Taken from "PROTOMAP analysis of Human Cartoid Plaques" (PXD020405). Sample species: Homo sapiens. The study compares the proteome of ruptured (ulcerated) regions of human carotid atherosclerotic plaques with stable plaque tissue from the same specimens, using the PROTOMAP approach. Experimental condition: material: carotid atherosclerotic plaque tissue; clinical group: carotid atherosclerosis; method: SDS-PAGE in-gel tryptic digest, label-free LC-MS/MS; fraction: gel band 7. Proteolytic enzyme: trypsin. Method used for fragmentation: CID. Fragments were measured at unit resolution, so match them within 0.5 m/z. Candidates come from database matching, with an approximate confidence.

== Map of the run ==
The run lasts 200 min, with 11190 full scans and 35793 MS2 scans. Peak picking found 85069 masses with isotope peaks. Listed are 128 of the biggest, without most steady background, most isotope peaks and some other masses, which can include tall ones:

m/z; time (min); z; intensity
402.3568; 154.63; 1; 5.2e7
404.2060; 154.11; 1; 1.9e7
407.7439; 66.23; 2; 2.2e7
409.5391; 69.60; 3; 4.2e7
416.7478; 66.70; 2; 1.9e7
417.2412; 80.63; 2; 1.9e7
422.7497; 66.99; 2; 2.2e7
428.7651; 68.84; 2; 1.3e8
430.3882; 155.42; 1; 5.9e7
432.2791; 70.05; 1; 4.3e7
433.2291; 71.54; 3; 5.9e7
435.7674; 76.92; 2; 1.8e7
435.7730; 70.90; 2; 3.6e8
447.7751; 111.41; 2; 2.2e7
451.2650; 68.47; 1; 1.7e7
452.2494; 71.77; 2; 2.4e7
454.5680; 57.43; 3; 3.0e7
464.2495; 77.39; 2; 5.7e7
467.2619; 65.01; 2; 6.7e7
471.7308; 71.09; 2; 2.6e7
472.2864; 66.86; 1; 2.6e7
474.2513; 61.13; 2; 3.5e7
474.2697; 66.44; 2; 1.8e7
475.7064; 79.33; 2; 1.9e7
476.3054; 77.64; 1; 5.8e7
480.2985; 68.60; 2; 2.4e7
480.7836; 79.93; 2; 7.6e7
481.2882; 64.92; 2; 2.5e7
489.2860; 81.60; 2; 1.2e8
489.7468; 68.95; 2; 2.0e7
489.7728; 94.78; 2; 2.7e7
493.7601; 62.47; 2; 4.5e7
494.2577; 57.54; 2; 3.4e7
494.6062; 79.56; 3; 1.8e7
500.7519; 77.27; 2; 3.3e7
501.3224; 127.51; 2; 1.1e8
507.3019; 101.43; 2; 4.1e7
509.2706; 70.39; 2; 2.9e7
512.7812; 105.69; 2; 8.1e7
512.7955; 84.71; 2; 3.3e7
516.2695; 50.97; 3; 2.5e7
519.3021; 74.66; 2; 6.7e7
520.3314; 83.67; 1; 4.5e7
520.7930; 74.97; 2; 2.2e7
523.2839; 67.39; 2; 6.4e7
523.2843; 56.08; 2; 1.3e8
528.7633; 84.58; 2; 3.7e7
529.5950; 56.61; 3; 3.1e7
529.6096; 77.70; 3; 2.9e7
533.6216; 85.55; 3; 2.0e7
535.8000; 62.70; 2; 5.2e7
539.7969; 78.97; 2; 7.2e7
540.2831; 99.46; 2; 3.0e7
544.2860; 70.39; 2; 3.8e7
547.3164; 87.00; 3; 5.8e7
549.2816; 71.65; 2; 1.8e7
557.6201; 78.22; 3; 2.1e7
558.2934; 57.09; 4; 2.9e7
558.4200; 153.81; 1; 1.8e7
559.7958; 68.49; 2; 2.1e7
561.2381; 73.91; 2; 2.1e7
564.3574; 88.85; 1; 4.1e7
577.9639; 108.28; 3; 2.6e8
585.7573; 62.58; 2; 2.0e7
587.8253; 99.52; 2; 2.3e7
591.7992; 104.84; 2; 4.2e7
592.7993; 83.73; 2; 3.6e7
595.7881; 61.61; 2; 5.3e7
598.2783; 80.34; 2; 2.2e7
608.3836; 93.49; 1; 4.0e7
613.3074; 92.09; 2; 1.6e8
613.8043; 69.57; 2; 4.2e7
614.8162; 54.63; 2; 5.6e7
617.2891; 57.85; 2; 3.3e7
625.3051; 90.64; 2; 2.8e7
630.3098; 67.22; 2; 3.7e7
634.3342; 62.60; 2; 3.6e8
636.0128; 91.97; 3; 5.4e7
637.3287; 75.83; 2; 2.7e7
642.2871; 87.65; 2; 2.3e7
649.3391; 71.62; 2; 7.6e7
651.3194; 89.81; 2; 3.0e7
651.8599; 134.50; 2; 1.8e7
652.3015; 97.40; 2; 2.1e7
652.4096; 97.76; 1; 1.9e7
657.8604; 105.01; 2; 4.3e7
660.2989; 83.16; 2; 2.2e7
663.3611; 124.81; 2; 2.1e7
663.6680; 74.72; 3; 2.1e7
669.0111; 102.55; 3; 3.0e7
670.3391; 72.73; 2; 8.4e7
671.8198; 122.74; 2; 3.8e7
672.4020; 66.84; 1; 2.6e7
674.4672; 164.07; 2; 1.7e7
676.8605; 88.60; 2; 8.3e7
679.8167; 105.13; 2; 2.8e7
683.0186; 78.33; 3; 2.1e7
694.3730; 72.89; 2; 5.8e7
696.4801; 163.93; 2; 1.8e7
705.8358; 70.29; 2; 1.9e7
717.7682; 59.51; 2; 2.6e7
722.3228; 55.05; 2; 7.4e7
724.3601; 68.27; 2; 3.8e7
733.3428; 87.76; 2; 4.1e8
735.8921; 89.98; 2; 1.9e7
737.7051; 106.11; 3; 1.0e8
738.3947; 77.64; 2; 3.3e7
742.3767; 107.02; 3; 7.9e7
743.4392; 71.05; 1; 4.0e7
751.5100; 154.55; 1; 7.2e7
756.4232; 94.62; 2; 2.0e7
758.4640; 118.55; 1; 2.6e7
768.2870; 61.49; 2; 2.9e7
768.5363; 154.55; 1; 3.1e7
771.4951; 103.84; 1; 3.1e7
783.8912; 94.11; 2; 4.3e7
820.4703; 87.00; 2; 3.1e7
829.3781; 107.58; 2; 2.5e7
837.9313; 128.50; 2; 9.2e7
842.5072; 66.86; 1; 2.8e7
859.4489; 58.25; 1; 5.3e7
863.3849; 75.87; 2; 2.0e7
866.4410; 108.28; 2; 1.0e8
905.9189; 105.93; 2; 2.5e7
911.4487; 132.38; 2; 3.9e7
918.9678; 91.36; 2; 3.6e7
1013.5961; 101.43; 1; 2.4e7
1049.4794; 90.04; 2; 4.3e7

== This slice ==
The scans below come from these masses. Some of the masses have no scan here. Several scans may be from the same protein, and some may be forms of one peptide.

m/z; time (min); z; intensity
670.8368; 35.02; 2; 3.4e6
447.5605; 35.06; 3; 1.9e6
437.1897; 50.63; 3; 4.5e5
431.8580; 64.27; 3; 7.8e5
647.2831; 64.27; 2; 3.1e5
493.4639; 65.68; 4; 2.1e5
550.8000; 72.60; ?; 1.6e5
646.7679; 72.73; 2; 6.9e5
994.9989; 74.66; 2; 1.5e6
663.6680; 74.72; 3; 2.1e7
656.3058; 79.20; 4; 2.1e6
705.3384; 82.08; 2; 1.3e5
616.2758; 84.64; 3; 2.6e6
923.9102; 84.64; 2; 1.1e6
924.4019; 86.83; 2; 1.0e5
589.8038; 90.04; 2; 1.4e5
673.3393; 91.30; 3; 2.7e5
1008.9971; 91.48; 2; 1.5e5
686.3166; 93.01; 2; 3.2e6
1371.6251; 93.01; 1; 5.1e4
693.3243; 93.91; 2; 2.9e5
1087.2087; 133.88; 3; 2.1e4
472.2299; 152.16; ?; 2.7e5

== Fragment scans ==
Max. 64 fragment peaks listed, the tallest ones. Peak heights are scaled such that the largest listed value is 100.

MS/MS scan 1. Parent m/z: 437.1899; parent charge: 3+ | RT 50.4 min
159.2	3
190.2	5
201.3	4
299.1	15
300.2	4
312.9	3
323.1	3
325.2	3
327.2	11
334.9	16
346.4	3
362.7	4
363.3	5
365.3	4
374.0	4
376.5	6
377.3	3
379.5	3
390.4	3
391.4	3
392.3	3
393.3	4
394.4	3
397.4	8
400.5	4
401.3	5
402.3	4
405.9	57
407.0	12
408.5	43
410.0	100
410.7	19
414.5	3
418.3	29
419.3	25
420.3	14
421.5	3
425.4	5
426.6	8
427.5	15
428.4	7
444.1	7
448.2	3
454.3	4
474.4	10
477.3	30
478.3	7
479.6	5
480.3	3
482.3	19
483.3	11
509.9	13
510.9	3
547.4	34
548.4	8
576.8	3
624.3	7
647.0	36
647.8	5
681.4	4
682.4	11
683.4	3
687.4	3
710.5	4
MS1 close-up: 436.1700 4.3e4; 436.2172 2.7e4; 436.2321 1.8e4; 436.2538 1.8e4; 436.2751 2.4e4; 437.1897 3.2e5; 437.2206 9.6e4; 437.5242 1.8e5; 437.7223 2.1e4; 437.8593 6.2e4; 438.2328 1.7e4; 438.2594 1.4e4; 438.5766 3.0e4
Identified fragments: 477.3 y4, 624.3 y5, 474.4 y7(2+), 509.9 y8(2+), 482.3 b4-18, 405.9 y3 or y6(2+), 478.3 y4 M+1
Proposed sequence: QYAHWM(ox)AAC(cam)R
ID confidence: 99%
Protein: Fermitin family homolog 2 (FERMT2, Q96AC1)

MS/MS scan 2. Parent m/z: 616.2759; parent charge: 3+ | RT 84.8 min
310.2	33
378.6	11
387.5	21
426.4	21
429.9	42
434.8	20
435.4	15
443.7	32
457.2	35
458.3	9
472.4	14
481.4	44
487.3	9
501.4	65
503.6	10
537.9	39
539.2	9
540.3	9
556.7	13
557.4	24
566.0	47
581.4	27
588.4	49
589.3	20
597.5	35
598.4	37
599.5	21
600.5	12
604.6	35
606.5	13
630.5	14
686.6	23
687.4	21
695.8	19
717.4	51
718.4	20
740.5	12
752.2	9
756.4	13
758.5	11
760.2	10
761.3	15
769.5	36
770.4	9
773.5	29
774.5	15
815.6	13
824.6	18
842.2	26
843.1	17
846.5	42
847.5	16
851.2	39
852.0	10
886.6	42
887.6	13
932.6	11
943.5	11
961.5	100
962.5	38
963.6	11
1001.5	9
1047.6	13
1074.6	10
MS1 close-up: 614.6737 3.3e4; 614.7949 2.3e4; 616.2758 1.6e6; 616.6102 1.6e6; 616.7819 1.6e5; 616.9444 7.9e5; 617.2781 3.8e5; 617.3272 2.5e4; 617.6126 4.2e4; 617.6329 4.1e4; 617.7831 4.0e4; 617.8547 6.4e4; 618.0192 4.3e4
Identified fragments: 310.2 y2, 457.2 y3, 588.4 y4, 717.4 y5, 846.5 y6, 961.5 y7, 481.4 y7(2+), 1074.6 y8, 537.9 y8(2+), 581.4 y9(2+), 824.6 y13(2+), 557.4 b5, 686.6 b6, 773.5 b7, 387.5 b7(2+), 886.6 b8, 443.7 b8(2+), 1001.5 b9, 501.4 b9(2+), 566.0 b10(2+), 630.5 b11(2+), 695.8 b12(2+), 769.5 b13(2+), 851.2 b14(2+), 540.3 b5-17, 458.3 y3 M+1, 589.3 y4 M+1, 718.4 y5 M+1, 774.5 b7 M+1, 847.5 y6 M+1, 887.6 b8 M+1, 962.5 y7 M+1
Proposed sequence: AKDQNESLDEEMFYK
ID confidence: 99%
Protein: Fermitin family homolog 2 (FERMT2, Q96AC1)

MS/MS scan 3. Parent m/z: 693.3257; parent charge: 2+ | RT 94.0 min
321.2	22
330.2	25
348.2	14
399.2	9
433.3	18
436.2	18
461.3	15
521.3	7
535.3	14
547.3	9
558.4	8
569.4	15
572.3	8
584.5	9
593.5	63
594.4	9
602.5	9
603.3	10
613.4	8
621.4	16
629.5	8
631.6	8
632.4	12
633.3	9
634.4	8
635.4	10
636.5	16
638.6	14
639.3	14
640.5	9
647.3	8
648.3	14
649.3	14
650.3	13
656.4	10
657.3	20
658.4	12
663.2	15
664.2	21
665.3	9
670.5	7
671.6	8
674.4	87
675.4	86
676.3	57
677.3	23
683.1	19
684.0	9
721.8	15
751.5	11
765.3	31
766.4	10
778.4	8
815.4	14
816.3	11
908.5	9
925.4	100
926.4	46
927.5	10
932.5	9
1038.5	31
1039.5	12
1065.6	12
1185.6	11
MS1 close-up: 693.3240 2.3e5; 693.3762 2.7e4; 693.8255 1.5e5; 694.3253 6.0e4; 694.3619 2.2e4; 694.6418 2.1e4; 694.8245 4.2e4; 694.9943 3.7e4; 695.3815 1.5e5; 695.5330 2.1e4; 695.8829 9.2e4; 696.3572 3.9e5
Identified fragments: 321.2 y2, 436.2 y3, 535.3 y4, 664.2 y5, 765.3 y6, 925.4 y7, 1038.5 y8, 1185.6 y9, 593.5 y9(2+), 348.2 b3, 461.3 b4, 621.4 b5, 1065.6 b9, 330.2 b3-18, 603.3 b5-18, 932.5 b8-18, 433.3 a4, 665.3 y5 M+1, 766.4 y6 M+1, 926.4 y7 M+1, 1039.5 y8 M+1
Proposed sequence: LSFIC(cam)TEVDC(pam)K
ID confidence: 75%
Protein: Fermitin family homolog 2 (FERMT2, Q96AC1), if the peptide is right

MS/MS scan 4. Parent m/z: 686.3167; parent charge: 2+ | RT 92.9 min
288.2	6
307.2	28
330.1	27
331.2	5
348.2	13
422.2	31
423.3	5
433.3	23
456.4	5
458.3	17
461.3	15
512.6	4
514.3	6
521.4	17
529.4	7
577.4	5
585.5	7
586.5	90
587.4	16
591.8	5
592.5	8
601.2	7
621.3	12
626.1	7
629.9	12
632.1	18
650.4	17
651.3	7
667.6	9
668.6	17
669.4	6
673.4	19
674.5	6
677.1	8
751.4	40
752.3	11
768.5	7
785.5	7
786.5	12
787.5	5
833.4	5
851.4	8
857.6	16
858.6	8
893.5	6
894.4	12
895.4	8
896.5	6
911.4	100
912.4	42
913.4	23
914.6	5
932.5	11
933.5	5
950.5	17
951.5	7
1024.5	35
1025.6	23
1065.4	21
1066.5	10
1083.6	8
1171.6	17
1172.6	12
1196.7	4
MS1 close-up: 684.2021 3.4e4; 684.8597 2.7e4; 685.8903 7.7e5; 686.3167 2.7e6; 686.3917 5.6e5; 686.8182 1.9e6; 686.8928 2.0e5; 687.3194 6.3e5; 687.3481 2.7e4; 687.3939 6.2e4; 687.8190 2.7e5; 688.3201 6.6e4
Identified fragments: 307.2 y2, 422.2 y3, 521.4 y4, 650.4 y5, 751.4 y6, 911.4 y7, 456.4 y7(2+), 1024.5 y8, 1171.6 y9, 586.5 y9(2+), 629.9 y10(2+), 348.2 b3, 461.3 b4, 621.3 b5, 851.4 b7, 950.5 b8, 1065.4 b9, 893.5 y7-18, 894.4 y7-17, 330.1 b3-18, 833.4 b7-18, 932.5 b8-18, 433.3 a4, 423.3 y3 M+1, 651.3 y5 M+1, 752.3 y6 M+1, 895.4 y7-17 M+1, 912.4 y7 M+1, 951.5 b8 M+1, 1025.6 y8 M+1, 1066.5 b9 M+1, 1172.6 y9 M+1
Proposed sequence: LSFIC(cam)TEVDC(cam)K
ID confidence: 99%
Protein: Fermitin family homolog 2 (FERMT2, Q96AC1)

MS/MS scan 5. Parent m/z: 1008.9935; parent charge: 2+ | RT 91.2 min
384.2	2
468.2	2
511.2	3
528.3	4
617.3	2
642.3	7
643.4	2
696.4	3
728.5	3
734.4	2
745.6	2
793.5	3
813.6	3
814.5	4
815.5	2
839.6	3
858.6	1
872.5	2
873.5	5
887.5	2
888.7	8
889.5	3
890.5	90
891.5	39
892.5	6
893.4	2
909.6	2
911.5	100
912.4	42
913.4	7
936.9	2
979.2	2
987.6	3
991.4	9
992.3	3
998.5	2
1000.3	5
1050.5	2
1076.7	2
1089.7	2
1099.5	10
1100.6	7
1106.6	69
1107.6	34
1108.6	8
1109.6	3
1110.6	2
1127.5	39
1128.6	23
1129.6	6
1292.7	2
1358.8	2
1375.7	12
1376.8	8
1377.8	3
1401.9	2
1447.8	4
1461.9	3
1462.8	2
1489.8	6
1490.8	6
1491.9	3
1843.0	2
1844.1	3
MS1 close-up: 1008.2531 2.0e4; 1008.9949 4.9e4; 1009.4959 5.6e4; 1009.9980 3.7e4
Identified fragments: 528.3 y5, 696.4 y7, 793.5 y8, 890.5 y9, 1106.6 y11, 1375.7 y14, 888.7 y17(2+), 642.3 b5, 911.5 b8, 998.5 b9, 1127.5 b10, 1489.8 b14, 511.2 y5-17, 872.5 y9-18, 873.5 y9-17, 1089.7 y11-17, 1099.5 a10, 643.4 b5 M+1, 891.5 y9 M+1, 912.4 b8 M+1, 1107.6 y11 M+1, 1128.6 b10 M+1, 1376.8 y14 M+1, 1490.8 b14 M+1
Proposed sequence: (fo)-VNPFRPGDSEPPPAPGAQR
ID confidence: 85%
Protein: Zyxin (ZYX, Q15942)

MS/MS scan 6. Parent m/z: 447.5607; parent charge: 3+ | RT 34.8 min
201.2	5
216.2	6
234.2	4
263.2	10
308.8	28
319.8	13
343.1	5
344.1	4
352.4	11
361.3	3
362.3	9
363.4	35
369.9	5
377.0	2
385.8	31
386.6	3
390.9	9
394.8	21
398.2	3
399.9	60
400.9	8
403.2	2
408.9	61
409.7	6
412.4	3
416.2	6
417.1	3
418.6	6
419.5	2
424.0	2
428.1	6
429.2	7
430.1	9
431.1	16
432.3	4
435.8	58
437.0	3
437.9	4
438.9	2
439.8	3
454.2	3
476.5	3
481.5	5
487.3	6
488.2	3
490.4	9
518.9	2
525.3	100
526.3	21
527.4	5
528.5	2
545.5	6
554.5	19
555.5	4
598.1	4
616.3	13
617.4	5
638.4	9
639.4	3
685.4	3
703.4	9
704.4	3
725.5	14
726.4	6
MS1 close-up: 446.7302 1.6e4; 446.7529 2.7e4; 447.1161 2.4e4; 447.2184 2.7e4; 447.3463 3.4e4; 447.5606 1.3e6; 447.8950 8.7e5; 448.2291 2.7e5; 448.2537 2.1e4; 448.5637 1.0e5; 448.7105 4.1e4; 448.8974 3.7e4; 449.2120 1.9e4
Identified fragments: 234.2 y2, 362.3 y3, 525.3 y4, 263.2 y4(2+), 638.4 y5, 319.8 y5(2+), 725.5 y6, 363.4 y6(2+), 416.2 b4, 487.3 b5, 616.3 b6, 308.8 b6(2+), 703.4 b7, 352.4 b7(2+), 408.9 b8(2+), 490.4 b9(2+), 399.9 b8-18(2+), 554.5 b10(2+) or y10-18(2+), 526.3 y4 M+1, 617.4 b6 M+1, 639.4 y5 M+1, 704.4 b7 M+1, 726.4 y6 M+1
Proposed sequence: SKAEAESLYQSK
ID confidence: 99%
Protein: Keratin, type II cytoskeletal 1 (KRT1, P04264) (or a close relative), a common contaminant

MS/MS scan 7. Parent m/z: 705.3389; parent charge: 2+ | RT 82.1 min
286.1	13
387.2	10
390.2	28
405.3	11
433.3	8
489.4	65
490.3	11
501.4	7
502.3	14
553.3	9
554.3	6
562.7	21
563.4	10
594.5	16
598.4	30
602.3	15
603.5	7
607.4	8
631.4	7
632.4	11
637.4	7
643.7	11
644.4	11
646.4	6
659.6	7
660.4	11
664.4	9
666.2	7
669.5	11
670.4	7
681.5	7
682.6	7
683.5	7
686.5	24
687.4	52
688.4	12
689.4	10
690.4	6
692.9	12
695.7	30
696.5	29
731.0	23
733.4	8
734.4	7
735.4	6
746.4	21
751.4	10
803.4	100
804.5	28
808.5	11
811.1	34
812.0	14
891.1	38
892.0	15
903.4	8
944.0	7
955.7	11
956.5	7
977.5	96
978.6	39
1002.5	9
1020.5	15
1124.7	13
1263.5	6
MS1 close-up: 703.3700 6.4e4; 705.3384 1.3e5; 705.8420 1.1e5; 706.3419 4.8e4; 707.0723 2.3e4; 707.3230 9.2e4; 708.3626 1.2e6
Identified fragments: 390.2 y3, 602.3 y5, 689.4 y6, 746.4 y7, 803.4 y8, 977.5 y9, 1124.7 y10, 562.7 y10(2+), 598.4 y11(2+), 286.1 b3, 433.3 b4, 607.4 b5, 664.4 b6, 808.5 b8, 1020.5 b10, 1263.5 b12, 646.4 b6-18, 903.4 b9-18, 1002.5 b10-18, 405.3 a4, 489.4 y4 or y9(2+), 603.5 y5 M+1, 804.5 y8 M+1, 978.6 y9 M+1
Proposed sequence: VDAFC(pam)GGSIVNEK
ID confidence: 90%
Protein: Coagulation factor IX (F9, P00740)

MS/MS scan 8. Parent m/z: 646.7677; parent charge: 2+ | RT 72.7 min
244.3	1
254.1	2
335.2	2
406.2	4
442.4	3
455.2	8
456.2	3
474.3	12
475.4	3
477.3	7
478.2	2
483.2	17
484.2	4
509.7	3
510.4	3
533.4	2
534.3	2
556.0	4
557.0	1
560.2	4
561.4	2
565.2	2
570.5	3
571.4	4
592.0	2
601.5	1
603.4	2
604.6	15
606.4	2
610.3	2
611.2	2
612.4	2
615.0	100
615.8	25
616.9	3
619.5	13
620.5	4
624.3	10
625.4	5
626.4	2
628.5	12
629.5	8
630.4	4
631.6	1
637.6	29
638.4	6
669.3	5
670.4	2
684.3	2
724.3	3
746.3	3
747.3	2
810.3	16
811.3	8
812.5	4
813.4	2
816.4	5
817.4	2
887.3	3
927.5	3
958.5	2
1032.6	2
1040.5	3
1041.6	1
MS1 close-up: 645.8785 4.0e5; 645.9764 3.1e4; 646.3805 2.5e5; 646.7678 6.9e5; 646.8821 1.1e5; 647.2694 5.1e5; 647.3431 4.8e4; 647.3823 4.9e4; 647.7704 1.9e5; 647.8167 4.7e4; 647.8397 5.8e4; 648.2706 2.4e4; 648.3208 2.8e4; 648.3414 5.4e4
Compared with scan 1, the neutral mass is about 17.03 Da lighter. Shared peaks include that scan's y4, y5, y7(2+) and y8(2+).
Identified fragments: 335.2 y2, 406.2 y3, 477.3 y4, 624.3 y5, 810.3 y6, 474.3 y7(2+), 509.7 y8(2+), 483.2 b4, 669.3 b5, 816.4 b6, 887.3 b7, 455.2 a4, 637.6 parent-18(2+), 478.2 y4 M+1, 484.2 b4 M+1, 625.4 y5 M+1, 670.4 b5 M+1, 811.3 y6 M+1, 817.4 b6 M+1
Proposed sequence: (pyro)-QYAHWM(ox)AAC(cam)R
ID confidence: 99%
Protein: Fermitin family homolog 2 (FERMT2, Q96AC1)

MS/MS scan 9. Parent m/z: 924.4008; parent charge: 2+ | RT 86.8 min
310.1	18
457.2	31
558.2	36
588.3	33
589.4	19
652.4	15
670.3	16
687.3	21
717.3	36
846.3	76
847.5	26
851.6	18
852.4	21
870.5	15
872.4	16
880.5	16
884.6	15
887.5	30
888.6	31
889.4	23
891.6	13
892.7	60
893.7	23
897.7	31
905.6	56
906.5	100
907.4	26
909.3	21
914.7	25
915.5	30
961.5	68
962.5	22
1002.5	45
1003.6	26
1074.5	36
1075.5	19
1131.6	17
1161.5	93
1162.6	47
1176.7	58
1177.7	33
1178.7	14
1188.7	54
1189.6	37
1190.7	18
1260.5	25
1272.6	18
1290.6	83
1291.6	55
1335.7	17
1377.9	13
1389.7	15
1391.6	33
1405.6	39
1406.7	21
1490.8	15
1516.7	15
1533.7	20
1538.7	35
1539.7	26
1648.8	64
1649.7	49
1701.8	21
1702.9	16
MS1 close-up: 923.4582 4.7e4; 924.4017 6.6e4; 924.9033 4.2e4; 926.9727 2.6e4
Relative to scan 2, the neutral mass is about 0.98 Da heavier. Recurring here: scan 2's b14(2+), y2, y3, y4, y5, y6, y7 and y8.
Identified fragments: 310.1 y2, 457.2 y3, 588.3 y4, 717.3 y5, 846.3 y6, 961.5 y7, 1074.5 y8, 1161.5 y9, 1290.6 y10, 1405.6 y11, 1533.7 y12, 1648.8 y13, 558.2 b5, 687.3 b6, 887.5 b8, 1002.5 b9, 1131.6 b10, 1260.5 b11, 1391.6 b12, 1538.7 b13, 1701.8 b14, 851.6 b14(2+), 1272.6 y10-18, 1516.7 y12-17, 670.3 b6-17, 915.5 parent-18(2+), 847.5 y6 M+1, 962.5 y7 M+1, 1003.6 b9 M+1, 1075.5 y8 M+1, 1162.6 y9 M+1, 1291.6 y10 M+1, 1406.7 y11 M+1, 1539.7 b13 M+1, 1649.7 y13 M+1, 1702.9 b14 M+1
Proposed sequence: AKDQN(deam)ESLDEEMFYK
ID confidence: 98%
Protein: Fermitin family homolog 2 (FERMT2, Q96AC1)

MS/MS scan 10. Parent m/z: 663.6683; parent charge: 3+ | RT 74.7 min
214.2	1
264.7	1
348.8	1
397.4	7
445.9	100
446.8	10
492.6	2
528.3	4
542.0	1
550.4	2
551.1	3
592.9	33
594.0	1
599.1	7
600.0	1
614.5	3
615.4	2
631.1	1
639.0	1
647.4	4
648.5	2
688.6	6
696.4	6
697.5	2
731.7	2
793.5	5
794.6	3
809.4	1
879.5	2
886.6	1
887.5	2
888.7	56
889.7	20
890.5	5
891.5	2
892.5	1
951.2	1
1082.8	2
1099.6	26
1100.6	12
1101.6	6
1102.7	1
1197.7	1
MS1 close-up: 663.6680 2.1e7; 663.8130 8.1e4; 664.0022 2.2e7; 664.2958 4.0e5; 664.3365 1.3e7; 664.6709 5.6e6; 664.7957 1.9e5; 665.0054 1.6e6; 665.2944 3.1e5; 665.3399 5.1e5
Relative to scan 5, this peptide measures about 27.99 Da lighter. Recurring here: scan 5's y5, y7, y8 and y17(2+). Shifted by that mass: that scan's b5 to 614.5, b10 to 1099.6.
Identified fragments: 528.3 y5, 696.4 y7, 793.5 y8, 397.4 y8(2+), 445.9 y9(2+), 688.6 y14(2+), 888.7 y17(2+), 592.9 y17(3+), 214.2 b2, 614.5 b5, 1099.6 b10, 599.1 b11(2+), 647.4 b12(2+), 731.7 b14(2+), 879.5 y17-18(2+), 697.5 y7 M+1, 794.6 y8 M+1, 1100.6 b10 M+1
Proposed sequence: VNPFRPGDSEPPPAPGAQR
ID confidence: 90%
Protein: Zyxin (ZYX, Q15942)

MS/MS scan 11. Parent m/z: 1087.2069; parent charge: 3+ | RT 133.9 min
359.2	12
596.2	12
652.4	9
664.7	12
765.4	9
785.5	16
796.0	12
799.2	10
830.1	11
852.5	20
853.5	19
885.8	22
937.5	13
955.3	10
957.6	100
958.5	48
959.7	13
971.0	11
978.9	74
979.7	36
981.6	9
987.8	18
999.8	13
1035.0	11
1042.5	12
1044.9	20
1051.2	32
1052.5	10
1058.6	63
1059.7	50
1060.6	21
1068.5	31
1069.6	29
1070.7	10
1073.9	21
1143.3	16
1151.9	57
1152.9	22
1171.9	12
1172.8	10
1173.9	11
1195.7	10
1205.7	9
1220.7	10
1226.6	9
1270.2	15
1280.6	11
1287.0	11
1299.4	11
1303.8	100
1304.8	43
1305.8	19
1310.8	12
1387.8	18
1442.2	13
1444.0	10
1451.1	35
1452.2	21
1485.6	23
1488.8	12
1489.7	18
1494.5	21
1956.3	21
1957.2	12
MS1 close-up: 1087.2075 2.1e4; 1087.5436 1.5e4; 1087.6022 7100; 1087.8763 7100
Identified fragments: 359.2 y3, 957.6 y8, 1058.6 y9, 1387.8 y12, 1488.8 y13, 978.9 y17(2+), 852.5 b7, 596.2 b10(2+), 1303.8 b11, 652.4 b11(2+), 1044.9 b18(2+), 1151.9 b20(2+), 1451.1 b25(2+), 1494.5 b26(2+), 958.5 y8 M+1, 1059.7 y9 M+1, 1304.8 b11 M+1
Proposed sequence: M(ox)QHLNPDPQLIPEQITTDITPEC(cam)LVSPR isolated at M+1
ID confidence: 65%
Also possible: M(ox)QHLNPDPQLIPEQ(deam)ITTDITPEC(cam)LVSPR (10%); M(ox)QHLN(deam)PDPQLIPEQITTDITPEC(cam)LVSPR (5%)
Protein: Fermitin family homolog 2 (FERMT2, Q96AC1)

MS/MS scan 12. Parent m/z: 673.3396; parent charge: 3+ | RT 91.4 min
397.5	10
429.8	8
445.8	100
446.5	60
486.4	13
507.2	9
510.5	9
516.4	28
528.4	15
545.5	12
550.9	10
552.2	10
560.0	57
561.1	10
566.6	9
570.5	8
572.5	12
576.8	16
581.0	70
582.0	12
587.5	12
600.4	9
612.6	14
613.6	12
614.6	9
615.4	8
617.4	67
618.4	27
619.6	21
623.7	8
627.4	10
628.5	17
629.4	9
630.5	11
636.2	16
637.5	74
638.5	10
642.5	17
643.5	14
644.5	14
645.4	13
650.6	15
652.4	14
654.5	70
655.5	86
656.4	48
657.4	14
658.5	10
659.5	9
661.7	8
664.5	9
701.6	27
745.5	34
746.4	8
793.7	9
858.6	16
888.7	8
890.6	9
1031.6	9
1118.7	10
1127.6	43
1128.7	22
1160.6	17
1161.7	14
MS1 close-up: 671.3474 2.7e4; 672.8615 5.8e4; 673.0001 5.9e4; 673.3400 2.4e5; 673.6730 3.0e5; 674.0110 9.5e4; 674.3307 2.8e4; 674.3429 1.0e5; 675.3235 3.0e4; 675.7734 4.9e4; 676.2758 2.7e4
Identified fragments: none made
Proposed sequence: no reliable match

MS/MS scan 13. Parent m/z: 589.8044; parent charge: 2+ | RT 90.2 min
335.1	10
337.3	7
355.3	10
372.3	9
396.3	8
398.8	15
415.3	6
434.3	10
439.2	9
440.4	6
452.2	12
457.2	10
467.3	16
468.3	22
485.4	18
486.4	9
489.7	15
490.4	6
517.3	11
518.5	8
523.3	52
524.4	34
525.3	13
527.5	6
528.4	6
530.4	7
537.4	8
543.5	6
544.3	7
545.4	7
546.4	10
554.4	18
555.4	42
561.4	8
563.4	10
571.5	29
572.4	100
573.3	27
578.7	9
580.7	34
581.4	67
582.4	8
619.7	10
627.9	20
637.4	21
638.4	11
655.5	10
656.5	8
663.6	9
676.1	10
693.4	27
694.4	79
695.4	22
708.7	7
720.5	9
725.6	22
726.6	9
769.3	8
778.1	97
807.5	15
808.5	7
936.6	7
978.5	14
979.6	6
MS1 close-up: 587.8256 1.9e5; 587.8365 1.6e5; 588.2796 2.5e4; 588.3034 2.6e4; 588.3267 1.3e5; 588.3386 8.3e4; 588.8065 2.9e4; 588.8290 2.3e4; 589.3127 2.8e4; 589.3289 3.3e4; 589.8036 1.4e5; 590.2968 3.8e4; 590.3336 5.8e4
Identified fragments: 637.4 y5, 694.4 y6, 807.5 y7, 372.3 b3, 485.4 b4, 655.5 b6, 467.3 b4-18, 580.7 parent-18(2+), 638.4 y5 M+1, 695.4 y6 M+1, 808.5 y7 M+1
Proposed sequence: EELIGIAYN(deam)R
ID confidence: 35%
Protein: Fermitin family homolog 2 (FERMT2, Q96AC1), if the peptide is right

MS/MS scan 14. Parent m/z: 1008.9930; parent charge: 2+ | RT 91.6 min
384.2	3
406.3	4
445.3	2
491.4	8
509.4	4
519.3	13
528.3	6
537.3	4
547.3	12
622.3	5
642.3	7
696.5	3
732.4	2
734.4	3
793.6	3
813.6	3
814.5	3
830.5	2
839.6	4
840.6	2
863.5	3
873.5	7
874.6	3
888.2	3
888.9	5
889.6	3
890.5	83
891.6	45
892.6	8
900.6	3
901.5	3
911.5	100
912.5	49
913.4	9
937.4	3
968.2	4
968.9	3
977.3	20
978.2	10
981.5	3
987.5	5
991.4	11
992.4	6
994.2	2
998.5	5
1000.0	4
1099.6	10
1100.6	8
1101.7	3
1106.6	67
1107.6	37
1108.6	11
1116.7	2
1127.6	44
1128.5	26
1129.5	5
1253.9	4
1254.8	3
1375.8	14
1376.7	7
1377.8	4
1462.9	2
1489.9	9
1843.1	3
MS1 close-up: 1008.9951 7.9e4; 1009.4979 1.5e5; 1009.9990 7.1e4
The same precursor as scan 5 and at about the same time. The peaks in common include scan 5's b10, b14, y5, y7, y8, y9, y11 and y14.
Identified fragments: 528.3 y5, 696.5 y7, 793.6 y8, 890.5 y9, 1106.6 y11, 1375.8 y14, 642.3 b5, 911.5 b8, 998.5 b9, 1127.6 b10, 1489.9 b14, 873.5 y9-17, 981.5 b9-17, 1099.6 a10, 1000.0 parent-18(2+), 874.6 y9-17 M+1, 891.6 y9 M+1, 912.5 b8 M+1, 1107.6 y11 M+1, 1128.5 b10 M+1, 1376.7 y14 M+1
Proposed sequence: (fo)-VNPFRPGDSEPPPAPGAQR
ID confidence: 80%
Protein: Zyxin (ZYX, Q15942), if the peptide is right

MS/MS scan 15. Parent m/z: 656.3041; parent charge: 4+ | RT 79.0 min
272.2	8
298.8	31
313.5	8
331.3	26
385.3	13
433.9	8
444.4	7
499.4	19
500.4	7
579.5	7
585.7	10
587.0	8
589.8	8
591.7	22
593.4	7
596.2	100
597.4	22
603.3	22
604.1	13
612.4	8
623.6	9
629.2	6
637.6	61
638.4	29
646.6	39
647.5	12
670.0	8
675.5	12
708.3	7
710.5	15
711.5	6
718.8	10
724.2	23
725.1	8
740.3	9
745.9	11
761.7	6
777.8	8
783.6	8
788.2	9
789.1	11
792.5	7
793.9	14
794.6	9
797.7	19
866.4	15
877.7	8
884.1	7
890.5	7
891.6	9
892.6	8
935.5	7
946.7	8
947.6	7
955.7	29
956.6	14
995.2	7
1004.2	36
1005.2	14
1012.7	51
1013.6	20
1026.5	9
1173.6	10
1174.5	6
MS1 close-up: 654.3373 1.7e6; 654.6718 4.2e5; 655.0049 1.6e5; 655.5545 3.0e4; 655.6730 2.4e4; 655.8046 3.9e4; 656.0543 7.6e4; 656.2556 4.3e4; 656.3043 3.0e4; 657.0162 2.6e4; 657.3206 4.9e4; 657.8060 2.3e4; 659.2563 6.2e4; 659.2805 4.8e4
Identified fragments: none made
Proposed sequence: unassigned

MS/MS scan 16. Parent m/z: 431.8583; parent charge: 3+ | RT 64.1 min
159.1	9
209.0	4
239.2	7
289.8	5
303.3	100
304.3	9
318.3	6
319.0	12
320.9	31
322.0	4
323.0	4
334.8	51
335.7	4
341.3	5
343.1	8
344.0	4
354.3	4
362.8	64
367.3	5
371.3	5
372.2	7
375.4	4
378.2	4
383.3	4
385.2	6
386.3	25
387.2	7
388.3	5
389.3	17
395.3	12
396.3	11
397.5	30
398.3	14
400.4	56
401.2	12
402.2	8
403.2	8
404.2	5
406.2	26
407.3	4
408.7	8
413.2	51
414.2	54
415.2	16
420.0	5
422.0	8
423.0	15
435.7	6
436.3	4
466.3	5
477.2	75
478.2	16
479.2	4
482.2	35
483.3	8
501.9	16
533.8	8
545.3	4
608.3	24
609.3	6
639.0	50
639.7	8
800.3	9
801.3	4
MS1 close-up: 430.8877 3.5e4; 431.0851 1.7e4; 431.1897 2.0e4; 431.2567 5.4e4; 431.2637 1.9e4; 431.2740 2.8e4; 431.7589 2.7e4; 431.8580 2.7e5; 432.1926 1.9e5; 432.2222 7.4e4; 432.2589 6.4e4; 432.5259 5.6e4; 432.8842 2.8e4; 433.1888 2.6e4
Against scan 1, the neutral mass is about 15.99 Da lighter. Recurring here: that scan's y4. Shifted by that mass, divided by the ion's charge: scan 1's y5 to 608.3, y7(2+) to 466.3, y8(2+) to 501.9.
Identified fragments: 406.2 y3, 477.2 y4, 608.3 y5, 397.5 y6(2+), 466.3 y7(2+), 501.9 y8(2+), 482.2 b4-18, 800.3 b6-17, 400.4 b6-18(2+), 334.8 y8(3+) or b5-18(2+), 389.3 y9(3+) or y6-17(2+), 159.1 W immonium, 407.3 y3 M+1, 478.2 y4 M+1, 483.3 b4-18 M+1, 609.3 y5 M+1, 801.3 b6-17 M+1
Proposed sequence: QYAHWMAAC(cam)R
ID confidence: 99%
Protein: Fermitin family homolog 2 (FERMT2, Q96AC1)

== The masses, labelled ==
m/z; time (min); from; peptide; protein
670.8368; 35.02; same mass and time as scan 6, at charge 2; SKAEAESLYQSK; KRT1 (or a close relative), a contaminant
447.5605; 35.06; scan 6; SKAEAESLYQSK; KRT1 (or a close relative), a contaminant
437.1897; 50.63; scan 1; QYAHWM(ox)AAC(cam)R; FERMT2
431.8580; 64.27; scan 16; QYAHWMAAC(cam)R; FERMT2
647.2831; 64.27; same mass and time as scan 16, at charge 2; QYAHWMAAC(cam)R; FERMT2
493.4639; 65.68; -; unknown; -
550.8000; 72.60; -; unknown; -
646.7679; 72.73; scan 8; (pyro)-QYAHWM(ox)AAC(cam)R; FERMT2
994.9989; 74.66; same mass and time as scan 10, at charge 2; VNPFRPGDSEPPPAPGAQR; ZYX
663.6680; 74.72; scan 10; VNPFRPGDSEPPPAPGAQR; ZYX
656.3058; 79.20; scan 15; unknown; -
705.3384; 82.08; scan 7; VDAFC(pam)GGSIVNEK; F9
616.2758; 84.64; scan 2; AKDQNESLDEEMFYK; FERMT2
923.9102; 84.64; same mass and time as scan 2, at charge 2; AKDQNESLDEEMFYK; FERMT2
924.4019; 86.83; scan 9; AKDQN(deam)ESLDEEMFYK; FERMT2
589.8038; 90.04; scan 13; EELIGIAYN(deam)R (only a guess); FERMT2, if the peptide is right
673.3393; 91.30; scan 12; unknown; -
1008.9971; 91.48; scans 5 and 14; (fo)-VNPFRPGDSEPPPAPGAQR; ZYX
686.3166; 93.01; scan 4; LSFIC(cam)TEVDC(cam)K; FERMT2
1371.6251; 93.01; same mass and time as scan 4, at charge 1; LSFIC(cam)TEVDC(cam)K; FERMT2
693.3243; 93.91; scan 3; LSFIC(cam)TEVDC(pam)K (uncertain); FERMT2, if the peptide is right
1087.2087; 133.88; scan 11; M(ox)QHLNPDPQLIPEQITTDITPEC(cam)LVSPR isolated at M+1 (modification uncertain); FERMT2
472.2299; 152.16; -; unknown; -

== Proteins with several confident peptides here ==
- Scans 1, 2, 4, 8, 9, 11 and 16: 4 peptides of Fermitin family homolog 2 (FERMT2, Q96AC1). These scans cover residues 463-472, 498-525, 634-644 and 660-674 of its 680 residues. Scans 3 and 13 may belong here too.